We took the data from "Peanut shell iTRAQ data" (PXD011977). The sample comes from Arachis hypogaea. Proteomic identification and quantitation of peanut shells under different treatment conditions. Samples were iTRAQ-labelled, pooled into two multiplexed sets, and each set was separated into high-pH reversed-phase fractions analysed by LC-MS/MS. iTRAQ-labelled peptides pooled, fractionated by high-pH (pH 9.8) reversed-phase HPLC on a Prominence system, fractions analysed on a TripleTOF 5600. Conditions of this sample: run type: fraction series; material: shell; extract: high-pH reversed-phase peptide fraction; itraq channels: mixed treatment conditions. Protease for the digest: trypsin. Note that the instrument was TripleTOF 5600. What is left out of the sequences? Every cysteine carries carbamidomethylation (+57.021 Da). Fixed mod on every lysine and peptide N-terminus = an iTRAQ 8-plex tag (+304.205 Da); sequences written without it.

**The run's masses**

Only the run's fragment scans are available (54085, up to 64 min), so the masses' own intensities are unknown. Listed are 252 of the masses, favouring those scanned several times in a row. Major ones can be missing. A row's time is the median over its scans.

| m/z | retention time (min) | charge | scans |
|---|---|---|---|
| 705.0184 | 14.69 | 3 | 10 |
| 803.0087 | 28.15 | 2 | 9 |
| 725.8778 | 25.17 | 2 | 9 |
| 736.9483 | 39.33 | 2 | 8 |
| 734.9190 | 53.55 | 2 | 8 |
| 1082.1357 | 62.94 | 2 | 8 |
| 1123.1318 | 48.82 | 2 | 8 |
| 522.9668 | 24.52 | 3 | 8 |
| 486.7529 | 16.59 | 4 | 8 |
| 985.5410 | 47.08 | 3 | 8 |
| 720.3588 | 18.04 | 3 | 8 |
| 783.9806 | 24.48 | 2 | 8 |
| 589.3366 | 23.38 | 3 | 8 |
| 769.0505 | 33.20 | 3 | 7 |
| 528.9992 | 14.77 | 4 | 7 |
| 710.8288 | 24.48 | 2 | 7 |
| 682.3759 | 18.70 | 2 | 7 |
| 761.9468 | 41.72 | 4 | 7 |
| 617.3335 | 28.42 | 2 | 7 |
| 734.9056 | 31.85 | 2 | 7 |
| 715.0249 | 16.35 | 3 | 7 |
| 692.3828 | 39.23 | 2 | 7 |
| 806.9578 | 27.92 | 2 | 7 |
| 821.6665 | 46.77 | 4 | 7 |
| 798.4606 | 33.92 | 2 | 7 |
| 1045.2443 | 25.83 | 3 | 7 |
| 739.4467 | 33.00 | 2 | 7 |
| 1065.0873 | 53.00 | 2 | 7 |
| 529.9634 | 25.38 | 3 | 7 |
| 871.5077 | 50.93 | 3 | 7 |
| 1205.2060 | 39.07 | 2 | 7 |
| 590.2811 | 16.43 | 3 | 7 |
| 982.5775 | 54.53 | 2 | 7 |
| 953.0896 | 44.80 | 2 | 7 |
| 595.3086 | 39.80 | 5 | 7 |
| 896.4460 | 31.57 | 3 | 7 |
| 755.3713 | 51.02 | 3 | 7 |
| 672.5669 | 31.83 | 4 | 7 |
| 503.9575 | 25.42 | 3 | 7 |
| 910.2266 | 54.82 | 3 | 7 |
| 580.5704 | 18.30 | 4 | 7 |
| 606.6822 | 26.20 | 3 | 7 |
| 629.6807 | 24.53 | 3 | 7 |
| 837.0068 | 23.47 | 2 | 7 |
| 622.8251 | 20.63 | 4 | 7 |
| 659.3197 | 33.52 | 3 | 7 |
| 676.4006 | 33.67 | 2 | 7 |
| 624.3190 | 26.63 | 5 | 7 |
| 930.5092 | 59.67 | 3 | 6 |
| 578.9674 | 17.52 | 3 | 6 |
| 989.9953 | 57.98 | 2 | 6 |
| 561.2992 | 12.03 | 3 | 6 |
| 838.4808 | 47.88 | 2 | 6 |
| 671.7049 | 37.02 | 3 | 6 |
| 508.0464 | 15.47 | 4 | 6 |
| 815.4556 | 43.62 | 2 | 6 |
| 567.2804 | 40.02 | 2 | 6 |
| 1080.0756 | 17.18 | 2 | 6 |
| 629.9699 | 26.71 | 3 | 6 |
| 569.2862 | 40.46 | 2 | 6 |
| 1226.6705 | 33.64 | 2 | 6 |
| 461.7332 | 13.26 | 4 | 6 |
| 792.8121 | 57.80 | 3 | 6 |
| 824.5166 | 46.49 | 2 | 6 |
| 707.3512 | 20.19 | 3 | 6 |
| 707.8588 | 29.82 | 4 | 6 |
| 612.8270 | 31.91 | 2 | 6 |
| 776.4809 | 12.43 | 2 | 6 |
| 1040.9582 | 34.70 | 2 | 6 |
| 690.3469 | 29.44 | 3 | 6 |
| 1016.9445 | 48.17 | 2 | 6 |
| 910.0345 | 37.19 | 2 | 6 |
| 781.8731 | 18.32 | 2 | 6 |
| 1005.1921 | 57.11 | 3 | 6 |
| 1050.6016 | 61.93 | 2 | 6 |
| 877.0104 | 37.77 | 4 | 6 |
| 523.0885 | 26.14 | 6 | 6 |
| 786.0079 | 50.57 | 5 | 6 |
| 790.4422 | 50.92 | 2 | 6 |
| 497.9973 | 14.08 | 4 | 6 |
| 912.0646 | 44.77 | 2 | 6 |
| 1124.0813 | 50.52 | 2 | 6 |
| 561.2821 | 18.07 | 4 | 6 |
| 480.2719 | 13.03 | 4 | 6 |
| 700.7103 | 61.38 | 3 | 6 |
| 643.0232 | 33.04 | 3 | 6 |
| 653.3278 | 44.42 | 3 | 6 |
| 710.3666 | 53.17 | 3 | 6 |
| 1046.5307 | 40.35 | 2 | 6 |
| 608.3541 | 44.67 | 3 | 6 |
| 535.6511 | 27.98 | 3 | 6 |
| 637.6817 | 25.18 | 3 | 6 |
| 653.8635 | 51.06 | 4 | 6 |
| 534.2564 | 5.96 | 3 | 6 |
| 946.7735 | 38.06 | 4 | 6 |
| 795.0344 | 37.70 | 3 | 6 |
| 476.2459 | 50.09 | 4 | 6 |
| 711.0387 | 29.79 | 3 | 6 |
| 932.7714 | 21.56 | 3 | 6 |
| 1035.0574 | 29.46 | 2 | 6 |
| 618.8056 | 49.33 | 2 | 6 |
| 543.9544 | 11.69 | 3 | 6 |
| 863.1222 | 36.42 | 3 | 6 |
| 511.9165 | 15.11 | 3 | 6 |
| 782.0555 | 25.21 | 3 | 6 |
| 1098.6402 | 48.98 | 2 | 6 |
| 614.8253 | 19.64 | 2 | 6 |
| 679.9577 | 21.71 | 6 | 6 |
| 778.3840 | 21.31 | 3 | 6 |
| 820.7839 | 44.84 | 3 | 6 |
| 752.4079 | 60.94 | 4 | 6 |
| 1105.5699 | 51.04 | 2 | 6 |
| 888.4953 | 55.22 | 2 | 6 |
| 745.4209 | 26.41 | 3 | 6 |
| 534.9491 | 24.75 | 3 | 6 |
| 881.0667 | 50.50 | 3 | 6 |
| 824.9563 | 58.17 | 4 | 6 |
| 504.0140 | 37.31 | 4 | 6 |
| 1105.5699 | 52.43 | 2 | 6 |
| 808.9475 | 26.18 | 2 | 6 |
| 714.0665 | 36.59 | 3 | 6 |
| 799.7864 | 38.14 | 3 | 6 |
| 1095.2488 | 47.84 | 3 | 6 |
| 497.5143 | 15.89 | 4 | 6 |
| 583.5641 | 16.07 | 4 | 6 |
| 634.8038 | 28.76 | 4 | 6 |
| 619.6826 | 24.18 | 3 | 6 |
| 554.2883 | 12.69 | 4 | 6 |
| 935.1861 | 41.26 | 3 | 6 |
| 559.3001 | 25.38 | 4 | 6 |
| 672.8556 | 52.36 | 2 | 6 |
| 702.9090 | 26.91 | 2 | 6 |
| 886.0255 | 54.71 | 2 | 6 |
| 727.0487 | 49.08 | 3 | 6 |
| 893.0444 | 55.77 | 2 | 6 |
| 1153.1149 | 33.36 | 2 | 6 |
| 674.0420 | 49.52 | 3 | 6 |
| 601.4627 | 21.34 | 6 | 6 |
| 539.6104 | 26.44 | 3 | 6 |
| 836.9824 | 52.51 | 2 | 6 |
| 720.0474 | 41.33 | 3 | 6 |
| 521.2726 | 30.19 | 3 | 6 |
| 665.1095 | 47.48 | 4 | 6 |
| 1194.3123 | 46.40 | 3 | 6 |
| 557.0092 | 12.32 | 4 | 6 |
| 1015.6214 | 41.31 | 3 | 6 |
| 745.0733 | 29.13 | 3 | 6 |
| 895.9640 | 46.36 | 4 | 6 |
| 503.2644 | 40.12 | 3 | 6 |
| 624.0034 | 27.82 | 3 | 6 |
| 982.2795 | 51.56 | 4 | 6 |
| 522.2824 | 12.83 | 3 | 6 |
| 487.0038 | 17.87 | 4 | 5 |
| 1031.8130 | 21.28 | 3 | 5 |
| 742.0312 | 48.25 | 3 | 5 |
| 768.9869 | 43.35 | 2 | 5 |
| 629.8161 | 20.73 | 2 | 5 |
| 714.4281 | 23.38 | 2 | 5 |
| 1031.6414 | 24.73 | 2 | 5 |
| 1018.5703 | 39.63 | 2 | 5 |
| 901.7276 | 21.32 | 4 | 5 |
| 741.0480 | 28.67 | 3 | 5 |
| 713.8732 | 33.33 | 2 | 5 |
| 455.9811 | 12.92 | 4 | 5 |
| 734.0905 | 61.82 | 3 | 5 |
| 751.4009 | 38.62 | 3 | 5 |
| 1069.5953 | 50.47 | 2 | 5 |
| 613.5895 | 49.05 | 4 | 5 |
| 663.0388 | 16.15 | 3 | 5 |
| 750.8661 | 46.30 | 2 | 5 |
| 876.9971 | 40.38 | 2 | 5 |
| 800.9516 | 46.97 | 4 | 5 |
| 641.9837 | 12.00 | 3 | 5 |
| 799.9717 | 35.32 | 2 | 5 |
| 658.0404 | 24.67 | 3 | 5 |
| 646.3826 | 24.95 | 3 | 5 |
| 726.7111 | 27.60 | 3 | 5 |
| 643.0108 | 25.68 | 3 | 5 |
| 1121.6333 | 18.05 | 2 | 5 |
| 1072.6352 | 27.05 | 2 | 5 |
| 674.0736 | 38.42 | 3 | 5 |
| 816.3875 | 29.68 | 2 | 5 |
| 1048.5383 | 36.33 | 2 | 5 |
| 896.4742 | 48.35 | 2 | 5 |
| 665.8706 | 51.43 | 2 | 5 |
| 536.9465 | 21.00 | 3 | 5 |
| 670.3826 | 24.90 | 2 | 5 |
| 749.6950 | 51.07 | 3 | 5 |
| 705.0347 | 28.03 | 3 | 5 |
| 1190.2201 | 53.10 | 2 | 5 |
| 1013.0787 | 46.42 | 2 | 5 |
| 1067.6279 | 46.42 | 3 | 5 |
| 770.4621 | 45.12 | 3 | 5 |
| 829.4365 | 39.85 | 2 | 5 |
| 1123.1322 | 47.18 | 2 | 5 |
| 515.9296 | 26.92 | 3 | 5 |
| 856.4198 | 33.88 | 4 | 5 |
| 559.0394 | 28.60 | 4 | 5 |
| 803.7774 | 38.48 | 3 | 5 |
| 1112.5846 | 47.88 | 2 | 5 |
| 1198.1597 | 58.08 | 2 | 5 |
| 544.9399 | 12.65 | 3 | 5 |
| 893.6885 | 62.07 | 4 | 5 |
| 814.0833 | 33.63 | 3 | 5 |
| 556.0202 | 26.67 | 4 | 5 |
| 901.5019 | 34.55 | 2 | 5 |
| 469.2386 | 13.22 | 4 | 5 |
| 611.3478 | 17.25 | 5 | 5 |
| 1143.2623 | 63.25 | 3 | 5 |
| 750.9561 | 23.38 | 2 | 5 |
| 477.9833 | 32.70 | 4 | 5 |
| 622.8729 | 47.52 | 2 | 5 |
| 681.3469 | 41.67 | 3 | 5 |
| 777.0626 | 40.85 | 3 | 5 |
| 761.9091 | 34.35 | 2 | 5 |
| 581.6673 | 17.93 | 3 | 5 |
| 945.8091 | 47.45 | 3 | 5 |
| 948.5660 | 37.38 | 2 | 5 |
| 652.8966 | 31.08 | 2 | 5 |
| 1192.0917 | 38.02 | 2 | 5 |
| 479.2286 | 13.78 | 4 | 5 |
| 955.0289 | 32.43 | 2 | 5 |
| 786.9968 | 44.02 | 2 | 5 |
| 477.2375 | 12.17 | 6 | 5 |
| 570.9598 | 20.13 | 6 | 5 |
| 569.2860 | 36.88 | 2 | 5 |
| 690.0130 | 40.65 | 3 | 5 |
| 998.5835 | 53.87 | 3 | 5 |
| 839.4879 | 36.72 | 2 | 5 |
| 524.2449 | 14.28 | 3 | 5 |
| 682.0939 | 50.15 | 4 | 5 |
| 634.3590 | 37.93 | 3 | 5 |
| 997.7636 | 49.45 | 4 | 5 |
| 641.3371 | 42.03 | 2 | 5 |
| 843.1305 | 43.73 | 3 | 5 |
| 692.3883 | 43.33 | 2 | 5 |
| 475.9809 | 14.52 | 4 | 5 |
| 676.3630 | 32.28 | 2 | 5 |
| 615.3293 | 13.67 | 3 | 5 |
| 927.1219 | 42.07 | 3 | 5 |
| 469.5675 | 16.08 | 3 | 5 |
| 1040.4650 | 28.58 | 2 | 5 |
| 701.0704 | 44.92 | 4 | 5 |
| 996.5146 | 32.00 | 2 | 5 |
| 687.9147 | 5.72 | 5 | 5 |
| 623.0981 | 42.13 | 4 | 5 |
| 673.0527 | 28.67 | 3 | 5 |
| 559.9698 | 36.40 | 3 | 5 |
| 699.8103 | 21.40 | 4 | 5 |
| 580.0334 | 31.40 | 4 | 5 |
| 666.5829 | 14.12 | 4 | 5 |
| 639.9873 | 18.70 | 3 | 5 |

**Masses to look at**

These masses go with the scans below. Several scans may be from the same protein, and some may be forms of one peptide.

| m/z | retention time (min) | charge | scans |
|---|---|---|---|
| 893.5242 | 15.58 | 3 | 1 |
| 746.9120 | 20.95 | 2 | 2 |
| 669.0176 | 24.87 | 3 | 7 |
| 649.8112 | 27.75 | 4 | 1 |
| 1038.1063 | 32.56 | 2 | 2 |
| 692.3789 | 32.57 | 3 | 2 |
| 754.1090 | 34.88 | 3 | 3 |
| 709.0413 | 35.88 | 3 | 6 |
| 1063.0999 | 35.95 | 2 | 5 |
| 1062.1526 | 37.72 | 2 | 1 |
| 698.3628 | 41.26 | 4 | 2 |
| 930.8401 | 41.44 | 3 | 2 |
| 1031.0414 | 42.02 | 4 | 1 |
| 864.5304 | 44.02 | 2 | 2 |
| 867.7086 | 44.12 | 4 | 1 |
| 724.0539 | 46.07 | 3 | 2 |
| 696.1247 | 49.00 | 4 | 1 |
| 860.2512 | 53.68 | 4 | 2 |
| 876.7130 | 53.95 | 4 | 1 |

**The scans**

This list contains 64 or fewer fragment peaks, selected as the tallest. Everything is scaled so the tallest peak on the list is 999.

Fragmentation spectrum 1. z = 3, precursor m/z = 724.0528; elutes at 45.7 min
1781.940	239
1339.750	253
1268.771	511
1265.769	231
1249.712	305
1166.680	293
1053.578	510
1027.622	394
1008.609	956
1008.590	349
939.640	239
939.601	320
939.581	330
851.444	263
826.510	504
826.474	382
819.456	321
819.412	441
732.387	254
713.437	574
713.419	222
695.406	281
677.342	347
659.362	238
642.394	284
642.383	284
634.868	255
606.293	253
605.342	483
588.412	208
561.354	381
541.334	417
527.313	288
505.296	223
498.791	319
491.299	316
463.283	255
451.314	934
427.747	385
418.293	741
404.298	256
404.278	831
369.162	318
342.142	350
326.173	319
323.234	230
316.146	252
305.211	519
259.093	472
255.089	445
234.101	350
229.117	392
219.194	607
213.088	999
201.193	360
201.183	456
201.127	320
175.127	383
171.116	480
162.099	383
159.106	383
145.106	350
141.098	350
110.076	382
Match: VHTALLSIEAETPDLIGS (probable)
Interpreted peaks:
- 404.28: b1 +V
- 541.33: b2 +H
- 642.38: b3 +T
- 713.42: b4 +A
- 826.51: b5 +L
- 939.60: b6 +L
- 1268.77: b9 +SIE
- 634.87: b9++
- 1781.94: b14
- 695.41: b4-H2O
- 1008.61: b7-H2O
- 561.35: b8-H2O++
- 305.21: whole tag

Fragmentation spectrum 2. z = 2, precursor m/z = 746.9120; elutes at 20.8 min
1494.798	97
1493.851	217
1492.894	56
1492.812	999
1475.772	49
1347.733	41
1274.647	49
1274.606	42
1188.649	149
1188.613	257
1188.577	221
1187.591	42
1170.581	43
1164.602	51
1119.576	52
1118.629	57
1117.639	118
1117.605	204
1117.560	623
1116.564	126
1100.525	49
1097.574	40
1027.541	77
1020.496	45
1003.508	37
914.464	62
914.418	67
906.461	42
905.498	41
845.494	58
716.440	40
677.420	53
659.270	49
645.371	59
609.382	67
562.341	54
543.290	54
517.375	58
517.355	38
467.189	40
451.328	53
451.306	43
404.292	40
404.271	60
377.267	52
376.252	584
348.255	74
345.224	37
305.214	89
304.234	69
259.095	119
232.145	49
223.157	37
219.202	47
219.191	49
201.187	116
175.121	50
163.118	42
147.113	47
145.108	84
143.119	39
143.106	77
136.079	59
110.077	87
Match: APN[+0.9840]NFGEIIGR (favoured); or APNN[+0.9840]FGEIIGR (outside chance)
The doubt is over which residue is modified.
Interpreted peaks, assuming the first:
- 175.12: y1 +R
- 232.15: y2 +G
- 345.22: y3 +I
- 905.50: y8
- 1020.50: y9 +N[+0.9840]
- 1117.56: y10 +P
- 376.25: b1 +A
- 906.46: b6
- 1100.53: y10-NH3
- 348.26: a1
- 1492.81: precursor
- 305.21: whole tag

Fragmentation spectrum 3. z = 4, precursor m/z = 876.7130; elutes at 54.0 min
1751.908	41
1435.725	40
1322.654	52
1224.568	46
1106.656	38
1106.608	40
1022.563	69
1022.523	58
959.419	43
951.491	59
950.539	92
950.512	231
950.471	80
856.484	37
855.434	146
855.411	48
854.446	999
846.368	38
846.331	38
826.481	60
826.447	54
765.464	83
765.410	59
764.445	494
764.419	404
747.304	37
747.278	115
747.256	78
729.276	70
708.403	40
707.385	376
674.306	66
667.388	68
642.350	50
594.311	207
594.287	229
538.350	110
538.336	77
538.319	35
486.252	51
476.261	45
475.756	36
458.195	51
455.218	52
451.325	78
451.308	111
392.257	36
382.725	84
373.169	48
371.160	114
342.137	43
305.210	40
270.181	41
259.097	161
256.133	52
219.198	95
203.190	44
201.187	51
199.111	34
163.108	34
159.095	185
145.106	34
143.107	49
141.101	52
Match: SSDLFPASDSSSDVIVGVLDTGVWPESK as its M+1 isotope (probable)
Interpreted peaks:
- 451.33: y1 +K
- 538.35: y2 +S
- 667.39: y3 +E
- 764.45: y4 +P
- 382.73: y4++
- 950.51: y5 +W
- 1106.61: y7 +GV
- 594.31: b3 +SSD
- 707.39: b4 +L
- 854.45: b5 +F
- 951.49: b6 +P
- 1022.56: b7 +A
- 1751.91: precursor++
- 270.18: IVG internal
- 373.17: DTGV internal
- 305.21: whole tag

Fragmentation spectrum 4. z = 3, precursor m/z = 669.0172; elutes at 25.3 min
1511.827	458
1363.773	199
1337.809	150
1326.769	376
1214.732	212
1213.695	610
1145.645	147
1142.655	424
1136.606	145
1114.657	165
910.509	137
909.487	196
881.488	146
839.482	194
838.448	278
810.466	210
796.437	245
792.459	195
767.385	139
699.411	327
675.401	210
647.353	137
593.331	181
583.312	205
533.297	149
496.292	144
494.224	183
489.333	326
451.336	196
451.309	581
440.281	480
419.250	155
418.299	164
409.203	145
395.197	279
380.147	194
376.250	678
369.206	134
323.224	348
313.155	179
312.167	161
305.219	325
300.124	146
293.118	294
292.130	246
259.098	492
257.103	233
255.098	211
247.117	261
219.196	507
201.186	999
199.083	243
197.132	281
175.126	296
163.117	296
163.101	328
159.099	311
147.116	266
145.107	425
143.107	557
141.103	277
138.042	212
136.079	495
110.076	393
Match: unknown

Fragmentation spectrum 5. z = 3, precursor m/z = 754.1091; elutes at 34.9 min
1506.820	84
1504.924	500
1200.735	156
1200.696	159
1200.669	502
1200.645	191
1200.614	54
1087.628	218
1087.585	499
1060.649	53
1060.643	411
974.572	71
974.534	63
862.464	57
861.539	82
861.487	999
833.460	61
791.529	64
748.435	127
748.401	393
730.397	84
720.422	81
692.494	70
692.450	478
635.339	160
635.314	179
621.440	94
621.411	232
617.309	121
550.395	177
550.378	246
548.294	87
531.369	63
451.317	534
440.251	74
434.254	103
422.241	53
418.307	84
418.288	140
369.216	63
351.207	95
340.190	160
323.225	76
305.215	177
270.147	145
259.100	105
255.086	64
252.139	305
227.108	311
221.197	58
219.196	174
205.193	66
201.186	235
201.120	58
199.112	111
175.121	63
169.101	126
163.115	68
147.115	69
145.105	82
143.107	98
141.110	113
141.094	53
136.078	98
Match: ENSIIPEIPATVAAVK (secure)
Interpreted peaks:
- 451.32: y1 +K
- 550.40: y2 +V
- 621.41: y3 +A
- 692.45: y4 +A
- 791.53: y5 +V
- 1060.65: y8 +PAT
- 434.25: b1 +E
- 548.29: b2 +N
- 635.34: b3 +S
- 748.40: b4 +I
- 861.49: b5 +I
- 1087.59: b7 +PE
- 1200.67: b8 +I
- 617.31: b3-H2O
- 730.40: b4-H2O
- 748.44: precursor-NH3+++
- 201.12: SI internal

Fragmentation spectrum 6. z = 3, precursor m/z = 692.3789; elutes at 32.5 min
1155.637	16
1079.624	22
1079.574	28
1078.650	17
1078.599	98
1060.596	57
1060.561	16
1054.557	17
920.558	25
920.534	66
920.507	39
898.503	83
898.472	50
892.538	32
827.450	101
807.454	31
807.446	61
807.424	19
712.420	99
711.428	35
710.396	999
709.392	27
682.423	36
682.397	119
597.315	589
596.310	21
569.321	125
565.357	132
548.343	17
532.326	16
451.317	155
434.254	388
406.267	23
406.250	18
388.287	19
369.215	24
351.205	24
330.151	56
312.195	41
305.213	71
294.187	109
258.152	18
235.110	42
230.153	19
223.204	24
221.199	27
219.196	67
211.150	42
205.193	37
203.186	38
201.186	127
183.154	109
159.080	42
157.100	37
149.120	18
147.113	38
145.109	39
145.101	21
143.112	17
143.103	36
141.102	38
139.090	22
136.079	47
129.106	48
Match: EYLPITGVADFNK (secure)
Interpreted peaks:
- 451.32: y1 +K
- 565.36: y2 +N
- 712.42: y3 +F
- 827.45: y4 +D
- 898.50: y5 +A
- 1155.64: y8 +TGV
- 434.25: b1 +E
- 597.32: b2 +Y
- 710.40: b3 +L
- 807.45: b4 +P
- 920.53: b5 +I
- 1078.60: b7 +TG
- 548.34: y2-NH3
- 1060.60: b7-H2O
- 406.27: a1
- 569.32: a2
- 682.40: a3
- 892.54: a5
- 305.21: whole tag

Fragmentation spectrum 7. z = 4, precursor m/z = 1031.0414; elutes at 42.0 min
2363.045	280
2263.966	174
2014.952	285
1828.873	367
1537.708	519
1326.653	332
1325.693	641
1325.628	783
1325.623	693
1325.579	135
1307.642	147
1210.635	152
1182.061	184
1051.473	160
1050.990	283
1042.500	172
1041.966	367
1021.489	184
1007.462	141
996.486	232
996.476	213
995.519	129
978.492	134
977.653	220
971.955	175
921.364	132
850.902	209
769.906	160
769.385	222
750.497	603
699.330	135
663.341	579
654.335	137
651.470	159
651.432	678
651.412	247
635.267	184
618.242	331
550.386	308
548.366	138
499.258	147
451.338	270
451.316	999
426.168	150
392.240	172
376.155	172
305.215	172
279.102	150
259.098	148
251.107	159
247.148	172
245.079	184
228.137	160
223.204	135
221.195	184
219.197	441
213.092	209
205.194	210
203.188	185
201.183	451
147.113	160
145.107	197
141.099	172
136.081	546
Match: SFGREDITDPDYQNASYVFYDENLNLVTVK (secure)
Interpreted peaks:
- 451.32: y1 +K
- 550.39: y2 +V
- 651.43: y3 +T
- 750.50: y4 +V
- 392.24: b1 +S
- 996.49: b6
- 1210.64: b8 +IT
- 663.34: b9++ +D
- 769.39: b11++ +PD
- 850.90: b12++ +Y
- 1828.87: b13 +Q
- 971.96: b14++ +N
- 1007.46: b15++ +A
- 1050.99: b16++ +S
- 1182.06: b18++ +YV
- 978.49: b6-H2O
- 1307.64: b9-H2O
- 654.34: b9-H2O++
- 1041.97: b16-H2O++
- 426.17: FYD internal

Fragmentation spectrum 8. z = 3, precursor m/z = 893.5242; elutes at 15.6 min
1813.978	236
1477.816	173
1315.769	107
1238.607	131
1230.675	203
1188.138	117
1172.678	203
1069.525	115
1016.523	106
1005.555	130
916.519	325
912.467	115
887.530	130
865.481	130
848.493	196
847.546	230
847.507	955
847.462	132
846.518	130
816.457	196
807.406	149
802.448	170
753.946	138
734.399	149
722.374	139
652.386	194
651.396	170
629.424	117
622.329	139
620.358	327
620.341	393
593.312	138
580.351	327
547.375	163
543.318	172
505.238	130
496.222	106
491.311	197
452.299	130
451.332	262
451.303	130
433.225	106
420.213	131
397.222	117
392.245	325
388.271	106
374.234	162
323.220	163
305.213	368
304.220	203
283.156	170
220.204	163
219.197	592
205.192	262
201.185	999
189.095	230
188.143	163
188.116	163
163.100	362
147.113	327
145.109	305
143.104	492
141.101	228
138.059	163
Match: SVEPVKEEPLDPVAEK (secure)
Interpreted peaks:
- 580.35: y2 +EK
- 651.40: y3 +A
- 847.51: y5 +PV
- 1172.68: y8 +PLD
- 392.25: b1 +S
- 491.31: b2 +V
- 620.36: b3 +E
- 753.95: b8++
- 802.45: b9++ +P
- 916.52: b11++ +LD
- 1005.56: b13-H2O++
- 887.53: precursor-H2O+++
- 629.42: PVK internal
- 305.21: whole tag

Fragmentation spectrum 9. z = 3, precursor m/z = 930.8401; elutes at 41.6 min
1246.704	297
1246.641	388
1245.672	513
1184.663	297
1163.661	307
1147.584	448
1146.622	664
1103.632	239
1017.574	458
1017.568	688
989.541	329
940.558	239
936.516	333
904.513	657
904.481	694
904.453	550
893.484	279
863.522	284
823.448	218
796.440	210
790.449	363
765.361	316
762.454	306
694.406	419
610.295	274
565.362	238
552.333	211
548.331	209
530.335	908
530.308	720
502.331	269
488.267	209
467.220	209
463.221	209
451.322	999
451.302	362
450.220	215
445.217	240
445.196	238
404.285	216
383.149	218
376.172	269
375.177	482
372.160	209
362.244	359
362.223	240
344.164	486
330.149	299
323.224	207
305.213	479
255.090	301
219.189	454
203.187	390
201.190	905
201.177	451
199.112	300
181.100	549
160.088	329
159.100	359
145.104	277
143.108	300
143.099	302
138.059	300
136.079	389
Match: GPAPYNLEVPTYTFLEENK (secure)
Interpreted peaks:
- 451.32: y1 +K
- 565.36: y2 +N
- 694.41: y3 +E
- 823.45: y4 +E
- 936.52: y5 +L
- 1184.66: y7 +TF
- 790.45: b5
- 904.48: b6 +N
- 1017.57: b7 +L
- 1146.62: b8 +E
- 1245.67: b9 +V
- 548.33: y2-NH3
- 502.33: a3
- 463.22: PTYT internal
- 305.21: whole tag

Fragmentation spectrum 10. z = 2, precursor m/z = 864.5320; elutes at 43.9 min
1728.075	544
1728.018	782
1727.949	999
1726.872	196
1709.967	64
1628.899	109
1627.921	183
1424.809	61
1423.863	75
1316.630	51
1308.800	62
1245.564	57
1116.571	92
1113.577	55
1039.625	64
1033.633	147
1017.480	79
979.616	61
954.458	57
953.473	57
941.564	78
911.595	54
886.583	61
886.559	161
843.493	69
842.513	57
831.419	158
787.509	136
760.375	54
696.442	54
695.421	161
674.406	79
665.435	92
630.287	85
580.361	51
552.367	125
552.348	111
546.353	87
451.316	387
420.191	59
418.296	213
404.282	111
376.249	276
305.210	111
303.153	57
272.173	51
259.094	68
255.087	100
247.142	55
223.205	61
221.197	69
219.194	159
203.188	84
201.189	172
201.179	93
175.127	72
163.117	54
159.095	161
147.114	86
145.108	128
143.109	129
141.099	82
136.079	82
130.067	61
Match: LQQLVFPFK (secure)
Interpreted peaks:
- 451.32: y1 +K
- 842.51: y4 +FPF
- 941.56: y5 +V
- 418.30: b1 +L
- 546.35: b2 +Q
- 674.41: b3 +Q
- 787.51: b4 +L
- 886.56: b5 +V
- 1033.63: b6 +F
- 305.21: whole tag

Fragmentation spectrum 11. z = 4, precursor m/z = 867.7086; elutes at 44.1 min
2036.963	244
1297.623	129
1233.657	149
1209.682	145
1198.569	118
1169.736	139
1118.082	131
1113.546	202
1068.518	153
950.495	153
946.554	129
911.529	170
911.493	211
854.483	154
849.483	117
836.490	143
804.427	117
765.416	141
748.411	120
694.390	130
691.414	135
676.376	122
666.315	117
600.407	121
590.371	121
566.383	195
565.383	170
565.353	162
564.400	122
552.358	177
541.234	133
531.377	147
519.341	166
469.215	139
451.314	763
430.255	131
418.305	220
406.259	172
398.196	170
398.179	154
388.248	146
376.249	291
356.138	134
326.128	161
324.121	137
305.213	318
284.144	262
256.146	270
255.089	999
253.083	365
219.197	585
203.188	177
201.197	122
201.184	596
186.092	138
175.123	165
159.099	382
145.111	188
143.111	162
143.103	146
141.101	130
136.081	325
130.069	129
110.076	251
Match: TLATYGINAVCTHLGCVVPWNAAENK (probable)
Interpreted peaks:
- 451.31: y1 +K
- 565.35: y2 +N
- 694.39: y3 +E
- 836.49: y5 +AA
- 1233.66: y8 +PWN
- 406.26: b1 +T
- 519.34: b2 +L
- 590.37: b3 +A
- 691.41: b4 +T
- 854.48: b5 +Y
- 911.53: b6 +G
- 1209.68: b9 +INA
- 1118.08: b18++
- 676.38: y3-H2O
- 748.41: y4-NH3
- 305.21: whole tag

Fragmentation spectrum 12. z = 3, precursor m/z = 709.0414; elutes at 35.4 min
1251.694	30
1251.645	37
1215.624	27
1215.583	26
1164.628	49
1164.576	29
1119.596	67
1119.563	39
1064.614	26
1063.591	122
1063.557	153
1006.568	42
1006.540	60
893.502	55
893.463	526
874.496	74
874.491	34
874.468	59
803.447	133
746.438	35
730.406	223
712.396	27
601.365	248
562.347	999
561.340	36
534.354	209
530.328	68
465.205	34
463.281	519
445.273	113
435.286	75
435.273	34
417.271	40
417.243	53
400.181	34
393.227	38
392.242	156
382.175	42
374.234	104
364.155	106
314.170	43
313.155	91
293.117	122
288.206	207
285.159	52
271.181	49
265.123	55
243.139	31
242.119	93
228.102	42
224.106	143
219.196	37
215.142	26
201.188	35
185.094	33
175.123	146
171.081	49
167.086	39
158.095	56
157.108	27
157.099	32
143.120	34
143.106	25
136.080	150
Match: SAVPSGASTGIYEALELR (secure)
Interpreted peaks:
- 288.21: y2 +LR
- 417.24: y3 +E
- 530.33: y4 +L
- 601.37: y5 +A
- 730.41: y6 +E
- 893.46: y7 +Y
- 1006.57: y8 +I
- 1063.59: y9 +G
- 1164.63: y10 +T
- 1251.65: y11 +S
- 392.24: b1 +S
- 463.28: b2 +A
- 562.35: b3 +V
- 746.44: b5 +PS
- 803.45: b6 +G
- 874.50: b7 +A
- 1119.60: b10 +STG
- 157.11: y1-H2O
- 158.10: y1-NH3
- 271.18: y2-NH3
- 712.40: y6-H2O
- 445.27: b2-H2O
- 435.29: a2
- 534.35: a3
- 314.17: EAL internal
- 400.18: PSGAS internal

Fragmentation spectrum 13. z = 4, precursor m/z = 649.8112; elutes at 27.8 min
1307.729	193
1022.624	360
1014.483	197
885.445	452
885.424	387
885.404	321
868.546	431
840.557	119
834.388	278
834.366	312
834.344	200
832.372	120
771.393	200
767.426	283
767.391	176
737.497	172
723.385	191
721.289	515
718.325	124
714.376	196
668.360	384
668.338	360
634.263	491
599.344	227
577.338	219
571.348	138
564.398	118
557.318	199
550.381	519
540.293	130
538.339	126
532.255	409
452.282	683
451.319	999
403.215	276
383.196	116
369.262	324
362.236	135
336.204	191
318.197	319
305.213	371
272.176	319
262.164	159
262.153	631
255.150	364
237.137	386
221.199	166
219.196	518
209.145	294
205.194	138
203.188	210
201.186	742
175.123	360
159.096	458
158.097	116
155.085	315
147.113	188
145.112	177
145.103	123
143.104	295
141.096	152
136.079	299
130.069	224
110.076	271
Match: KMPGMPGIDNDNWEMPR (secure)
Interpreted peaks:
- 272.18: y2 +PR
- 403.22: y3 +M
- 532.26: y4 +E
- 718.33: y5 +W
- 832.37: y6 +N
- 369.26: b1++ +K
- 868.55: b2 +M
- 1022.62: b4 +PG
- 577.34: b5++ +M
- 1307.73: b7 +PG
- 255.15: y2-NH3
- 840.56: a2
- 305.21: whole tag

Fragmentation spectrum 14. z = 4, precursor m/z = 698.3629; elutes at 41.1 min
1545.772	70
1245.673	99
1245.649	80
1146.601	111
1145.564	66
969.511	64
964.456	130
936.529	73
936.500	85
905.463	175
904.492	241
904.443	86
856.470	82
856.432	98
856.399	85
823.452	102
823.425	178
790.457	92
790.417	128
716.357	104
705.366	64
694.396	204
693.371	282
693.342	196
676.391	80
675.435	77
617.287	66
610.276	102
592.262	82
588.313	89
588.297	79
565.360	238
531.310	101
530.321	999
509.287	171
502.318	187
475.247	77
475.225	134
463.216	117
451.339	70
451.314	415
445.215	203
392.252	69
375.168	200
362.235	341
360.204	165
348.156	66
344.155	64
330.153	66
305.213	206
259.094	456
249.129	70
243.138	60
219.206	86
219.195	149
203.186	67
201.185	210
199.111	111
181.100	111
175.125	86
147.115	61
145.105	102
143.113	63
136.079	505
Same neutral mass as scan 9, in a different charge state and at about the same time. Recurring here: scan 9's b6, b8, b9, y1, y2, y3, y4 and y5.
Match: GPAPYNLEVPTYTFLEENK (secure)
Interpreted peaks:
- 451.31: y1 +K
- 565.36: y2 +N
- 694.40: y3 +E
- 823.45: y4 +E
- 936.53: y5 +L
- 362.24: b1 +G
- 530.32: b3 +PA
- 904.49: b6 +PYN
- 1146.60: b8 +LE
- 1245.67: b9 +V
- 676.39: y3-H2O
- 716.36: y9-NH3++
- 375.17: PYN internal
- 463.22: PTYT internal
- 617.29: PYNLE internal
- 305.21: whole tag

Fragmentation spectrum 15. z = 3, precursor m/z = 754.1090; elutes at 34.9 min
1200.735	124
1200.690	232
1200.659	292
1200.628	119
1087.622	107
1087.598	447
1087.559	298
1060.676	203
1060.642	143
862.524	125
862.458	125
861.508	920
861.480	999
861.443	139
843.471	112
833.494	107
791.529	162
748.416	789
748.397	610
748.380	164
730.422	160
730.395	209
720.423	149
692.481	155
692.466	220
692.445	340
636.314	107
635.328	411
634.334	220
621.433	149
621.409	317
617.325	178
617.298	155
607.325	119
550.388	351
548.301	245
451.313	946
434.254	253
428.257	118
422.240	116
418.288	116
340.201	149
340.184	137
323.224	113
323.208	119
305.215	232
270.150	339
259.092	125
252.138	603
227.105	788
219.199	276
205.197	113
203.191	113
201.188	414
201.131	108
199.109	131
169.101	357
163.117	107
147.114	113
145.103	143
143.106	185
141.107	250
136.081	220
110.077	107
The same precursor as scan 5 and at about the same time. Shared peaks include scan 5's b3, b4, b7, b8, y1, y2, y4 and y5.
Match: ENSIIPEIPATVAAVK (secure)
Interpreted peaks:
- 451.31: y1 +K
- 550.39: y2 +V
- 621.43: y3 +A
- 692.47: y4 +A
- 791.53: y5 +V
- 1060.68: y8 +PAT
- 434.25: b1 +E
- 548.30: b2 +N
- 635.33: b3 +S
- 748.42: b4 +I
- 861.51: b5 +I
- 1087.60: b7 +PE
- 1200.69: b8 +I
- 617.33: b3-H2O
- 730.40: b4-H2O
- 843.47: b5-H2O
- 607.33: a3
- 720.42: a4
- 305.22: whole tag

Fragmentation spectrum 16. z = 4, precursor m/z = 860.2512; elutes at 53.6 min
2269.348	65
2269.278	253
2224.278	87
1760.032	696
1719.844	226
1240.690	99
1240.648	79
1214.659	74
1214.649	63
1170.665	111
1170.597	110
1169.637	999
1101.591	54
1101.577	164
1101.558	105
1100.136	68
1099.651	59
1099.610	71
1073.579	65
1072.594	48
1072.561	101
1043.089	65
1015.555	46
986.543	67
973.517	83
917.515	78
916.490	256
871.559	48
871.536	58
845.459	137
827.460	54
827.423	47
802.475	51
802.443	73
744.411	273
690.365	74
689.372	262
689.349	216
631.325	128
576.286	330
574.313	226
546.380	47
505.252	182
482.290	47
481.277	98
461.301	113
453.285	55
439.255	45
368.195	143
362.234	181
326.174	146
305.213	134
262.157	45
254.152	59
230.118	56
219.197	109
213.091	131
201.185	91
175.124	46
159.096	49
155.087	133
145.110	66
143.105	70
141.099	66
Match: GPN[+0.9840]GLTQQILKPDLIAPGVNILAGWSR (secure)
Interpreted peaks:
- 505.25: y4
- 576.29: y5 +A
- 689.37: y6 +L
- 802.44: y7 +I
- 916.49: y8 +N
- 1015.56: y9 +V
- 1072.59: y10 +G
- 1169.64: y11 +P
- 1240.69: y12 +A
- 2224.28: y18
- 362.23: b1 +G
- 574.31: b3 +PN[+0.9840]
- 631.33: b4 +G
- 744.41: b5 +L
- 845.46: b6 +T
- 973.52: b7 +Q
- 1101.59: b8 +Q
- 1214.66: b9 +I
- 1760.03: b11 +LK
- 1043.09: b14++ +PDL
- 1099.65: b15++ +I
- 2269.35: b16 +A
- 827.46: b6-H2O
- 871.54: b11-H2O++
- 1073.58: a8
- 439.26: PDLI internal
- 481.28: PGVNI internal
- 305.21: whole tag

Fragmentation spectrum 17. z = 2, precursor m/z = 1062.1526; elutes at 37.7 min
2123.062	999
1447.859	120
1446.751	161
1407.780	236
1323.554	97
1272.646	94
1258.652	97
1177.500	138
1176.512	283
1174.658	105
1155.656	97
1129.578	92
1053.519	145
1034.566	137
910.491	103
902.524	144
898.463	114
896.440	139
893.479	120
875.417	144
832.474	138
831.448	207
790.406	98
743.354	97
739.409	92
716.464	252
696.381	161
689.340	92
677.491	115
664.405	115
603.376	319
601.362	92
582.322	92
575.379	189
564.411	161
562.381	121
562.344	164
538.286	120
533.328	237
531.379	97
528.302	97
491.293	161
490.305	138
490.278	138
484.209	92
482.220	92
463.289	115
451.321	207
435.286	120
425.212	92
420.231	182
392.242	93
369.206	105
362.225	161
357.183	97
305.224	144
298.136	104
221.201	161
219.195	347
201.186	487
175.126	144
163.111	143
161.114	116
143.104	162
Match: GQLIDAGITSADILK (probable)
Interpreted peaks:
- 451.32: y1 +K
- 564.41: y2 +L
- 677.49: y3 +I
- 1407.78: y11
- 603.38: b3 +GQL
- 716.46: b4 +I
- 902.52: b6 +DA
- 1446.75: b12
- 1155.66: b9-H2O
- 575.38: a3

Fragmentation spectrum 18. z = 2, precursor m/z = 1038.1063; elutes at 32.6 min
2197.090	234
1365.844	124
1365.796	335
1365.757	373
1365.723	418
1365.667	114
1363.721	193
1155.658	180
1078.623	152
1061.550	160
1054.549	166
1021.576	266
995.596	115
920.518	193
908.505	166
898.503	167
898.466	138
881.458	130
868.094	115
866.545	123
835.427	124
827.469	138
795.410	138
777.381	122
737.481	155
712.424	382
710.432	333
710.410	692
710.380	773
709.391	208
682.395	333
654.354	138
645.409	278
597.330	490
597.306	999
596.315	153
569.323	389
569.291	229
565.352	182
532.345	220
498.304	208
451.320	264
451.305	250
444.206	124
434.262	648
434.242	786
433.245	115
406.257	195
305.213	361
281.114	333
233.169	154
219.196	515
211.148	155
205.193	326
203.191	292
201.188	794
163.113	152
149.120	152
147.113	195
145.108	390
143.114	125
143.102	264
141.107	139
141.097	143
Same neutral mass as scan 6, in a different charge state and at about the same time. Recurring here: scan 6's b2, b3, b7, y1, y2, y3, y5 and y8.
Match: EYLPITGVADFNK (secure)
Interpreted peaks:
- 451.32: y1 +K
- 565.35: y2 +N
- 712.42: y3 +F
- 827.47: y4 +D
- 898.50: y5 +A
- 1155.66: y8 +TGV
- 1365.76: y10 +PI
- 434.26: b1 +E
- 597.33: b2 +Y
- 710.41: b3 +L
- 1021.58: b6 +PIT
- 1078.62: b7 +G
- 1363.72: b10 +VAD
- 881.46: y5-NH3
- 406.26: a1
- 569.32: a2
- 682.40: a3
- 305.21: whole tag

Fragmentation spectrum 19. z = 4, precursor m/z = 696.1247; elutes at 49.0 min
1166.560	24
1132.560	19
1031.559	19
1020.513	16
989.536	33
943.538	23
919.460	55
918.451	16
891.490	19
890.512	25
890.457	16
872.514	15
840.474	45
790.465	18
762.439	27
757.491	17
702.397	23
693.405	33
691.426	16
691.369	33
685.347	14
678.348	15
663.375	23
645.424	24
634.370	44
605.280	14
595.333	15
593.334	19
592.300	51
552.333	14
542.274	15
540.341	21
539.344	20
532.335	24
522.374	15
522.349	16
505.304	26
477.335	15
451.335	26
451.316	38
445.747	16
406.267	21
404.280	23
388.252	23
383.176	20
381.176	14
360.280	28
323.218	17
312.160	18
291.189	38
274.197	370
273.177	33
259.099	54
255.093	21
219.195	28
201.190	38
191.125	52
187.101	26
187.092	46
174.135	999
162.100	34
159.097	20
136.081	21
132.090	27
Match: TVEQQVLESNPVLEAFGNAK (probable)
Interpreted peaks:
- 451.32: y1 +K
- 522.35: y2 +A
- 840.47: y5 +FGN
- 406.27: b1 +T
- 634.37: b3 +VE
- 762.44: b4 +Q
- 477.34: a2

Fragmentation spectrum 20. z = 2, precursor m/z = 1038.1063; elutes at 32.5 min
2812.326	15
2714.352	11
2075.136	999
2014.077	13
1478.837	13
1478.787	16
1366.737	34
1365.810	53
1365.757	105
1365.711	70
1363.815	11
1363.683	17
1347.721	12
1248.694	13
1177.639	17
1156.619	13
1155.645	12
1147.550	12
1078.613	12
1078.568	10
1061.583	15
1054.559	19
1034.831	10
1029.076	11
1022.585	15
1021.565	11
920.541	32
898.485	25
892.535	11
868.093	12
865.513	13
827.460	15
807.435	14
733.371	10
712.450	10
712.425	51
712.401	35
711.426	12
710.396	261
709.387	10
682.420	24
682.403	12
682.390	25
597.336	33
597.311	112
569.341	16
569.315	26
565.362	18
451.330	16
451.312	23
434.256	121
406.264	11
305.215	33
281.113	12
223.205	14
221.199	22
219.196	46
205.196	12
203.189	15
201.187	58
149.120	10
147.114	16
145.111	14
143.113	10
Same precursor as scan 18 and at about the same time. The peaks in common include scan 18's b7, y1, y2, y3, y4, y5, y8 and y10.
Match: EYLPITGVADFNK (secure)
Interpreted peaks:
- 451.31: y1 +K
- 565.36: y2 +N
- 712.43: y3 +F
- 827.46: y4 +D
- 898.49: y5 +A
- 1054.56: y7 +GV
- 1155.65: y8 +T
- 1365.76: y10 +PI
- 1478.84: y11 +L
- 434.26: b1 +E
- 597.31: b2 +Y
- 710.40: b3 +L
- 807.44: b4 +P
- 920.54: b5 +I
- 1021.57: b6 +T
- 1078.61: b7 +G
- 1248.69: b9 +VA
- 406.26: a1
- 569.32: a2
- 682.40: a3
- 892.54: a5
- 1029.08: precursor-H2O++
- 2075.14: precursor

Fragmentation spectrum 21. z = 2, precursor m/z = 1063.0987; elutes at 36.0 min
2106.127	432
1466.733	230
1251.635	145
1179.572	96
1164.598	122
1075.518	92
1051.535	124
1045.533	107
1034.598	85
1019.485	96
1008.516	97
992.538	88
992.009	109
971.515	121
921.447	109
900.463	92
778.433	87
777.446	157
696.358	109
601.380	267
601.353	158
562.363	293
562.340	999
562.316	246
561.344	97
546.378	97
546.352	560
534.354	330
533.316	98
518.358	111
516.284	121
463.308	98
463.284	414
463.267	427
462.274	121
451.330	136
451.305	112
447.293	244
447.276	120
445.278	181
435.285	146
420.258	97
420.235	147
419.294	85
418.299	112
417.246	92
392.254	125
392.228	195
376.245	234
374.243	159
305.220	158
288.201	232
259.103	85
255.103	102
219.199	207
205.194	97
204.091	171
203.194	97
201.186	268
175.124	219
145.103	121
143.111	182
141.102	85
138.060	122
The same neutral mass as scan 12, in a different charge state. Shared peaks include scan 12's b2, b3, y2, y3, y5 and y11.
Match: SAVPSGASTGIYEALELR (probable)
Interpreted peaks:
- 288.20: y2 +LR
- 417.25: y3 +E
- 601.35: y5 +AL
- 1164.60: y10
- 1251.64: y11 +S
- 1466.73: y14 +SGA
- 463.28: b2 +SA
- 562.34: b3 +V
- 445.28: b2-H2O
- 435.29: a2
- 534.35: a3

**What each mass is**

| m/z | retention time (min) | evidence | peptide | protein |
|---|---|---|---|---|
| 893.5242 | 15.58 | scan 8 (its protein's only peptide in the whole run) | SVEPVKEEPLDPVAEK | Eukaryotic translation initiation factor 3 subunit J (A0A444YYT7) (rests on one peptide) |
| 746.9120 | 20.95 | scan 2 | APN[+0.9840]NFGEIIGR (site uncertain) | MI domain-containing protein (A0A445EN38) |
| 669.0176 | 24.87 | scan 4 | unassigned | - |
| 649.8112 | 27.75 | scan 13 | KMPGMPGIDNDNWEMPR | MI domain-containing protein (A0A445EN38) |
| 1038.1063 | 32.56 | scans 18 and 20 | EYLPITGVADFNK | Aspartate aminotransferase (A0A445B4C1) |
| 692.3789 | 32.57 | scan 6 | EYLPITGVADFNK | Aspartate aminotransferase (A0A445B4C1) |
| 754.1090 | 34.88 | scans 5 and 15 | ENSIIPEIPATVAAVK | quinol--cytochrome-c reductase (A0A444YS04) |
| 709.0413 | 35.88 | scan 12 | SAVPSGASTGIYEALELR | phosphopyruvate hydratase (A0A444X7E6) |
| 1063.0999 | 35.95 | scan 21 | SAVPSGASTGIYEALELR | phosphopyruvate hydratase (A0A444X7E6) |
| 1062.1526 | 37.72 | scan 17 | GQLIDAGITSADILK | MI domain-containing protein (A0A445EN38) |
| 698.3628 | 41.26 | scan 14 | GPAPYNLEVPTYTFLEENK | quinol--cytochrome-c reductase (A0A444YS04) |
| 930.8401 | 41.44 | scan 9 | GPAPYNLEVPTYTFLEENK | quinol--cytochrome-c reductase (A0A444YS04) |
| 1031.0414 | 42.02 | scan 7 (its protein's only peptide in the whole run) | SFGREDITDPDYQNASYVFYDENLNLVTVK | Tyrosinase copper-binding domain-containing protein (A0A445DP80) (rests on one peptide) |
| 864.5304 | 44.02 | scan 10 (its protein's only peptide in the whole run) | LQQLVFPFK | allene-oxide cyclase (A0A444Z3D7) (rests on one peptide) |
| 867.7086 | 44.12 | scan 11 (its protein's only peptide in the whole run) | TLATYGINAVCTHLGCVVPWNAAENK | plastoquinol--plastocyanin reductase (A0A444Y6R9) (rests on one peptide) |
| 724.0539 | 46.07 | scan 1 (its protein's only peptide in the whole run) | VHTALLSIEAETPDLIGS | PCI domain-containing protein (A0A444WVK7) (rests on one peptide) |
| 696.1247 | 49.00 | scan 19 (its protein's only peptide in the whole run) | TVEQQVLESNPVLEAFGNAK | Myosin-12 (A0A445CF87) (rests on one peptide) |
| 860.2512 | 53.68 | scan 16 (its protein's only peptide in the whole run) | GPN[+0.9840]GLTQQILKPDLIAPGVNILAGWSR | Subtilisin-like protease SBT1.7 (A0A445ETI5) (rests on one peptide) |
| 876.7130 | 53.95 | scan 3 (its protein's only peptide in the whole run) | SSDLFPASDSSSDVIVGVLDTGVWPESK as its M+1 isotope | Subtilisin-like protease SBT1.7 (A0A445ETI5) (rests on one peptide) |

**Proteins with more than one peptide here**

- Scans 2, 13 and 17: 3 peptides of MI domain-containing protein (Ahy_A01g001384, A0A445EN38). These scans cover residues 244-258, 522-538 and 731-741 of its 801 residues.
- Scans 3 and 16: 2 peptides of Subtilisin-like protease SBT1.7 (Ahy_A01g003473, A0A445ETI5). These scans cover residues 119-146 and 492-518 of its 755 residues.
- Scans 5, 9, 14 and 15: 2 peptides of quinol--cytochrome-c reductase (Ahy_B06g084479, A0A444YS04). These scans cover residues 121-136 and 301-319 of its 323 residues.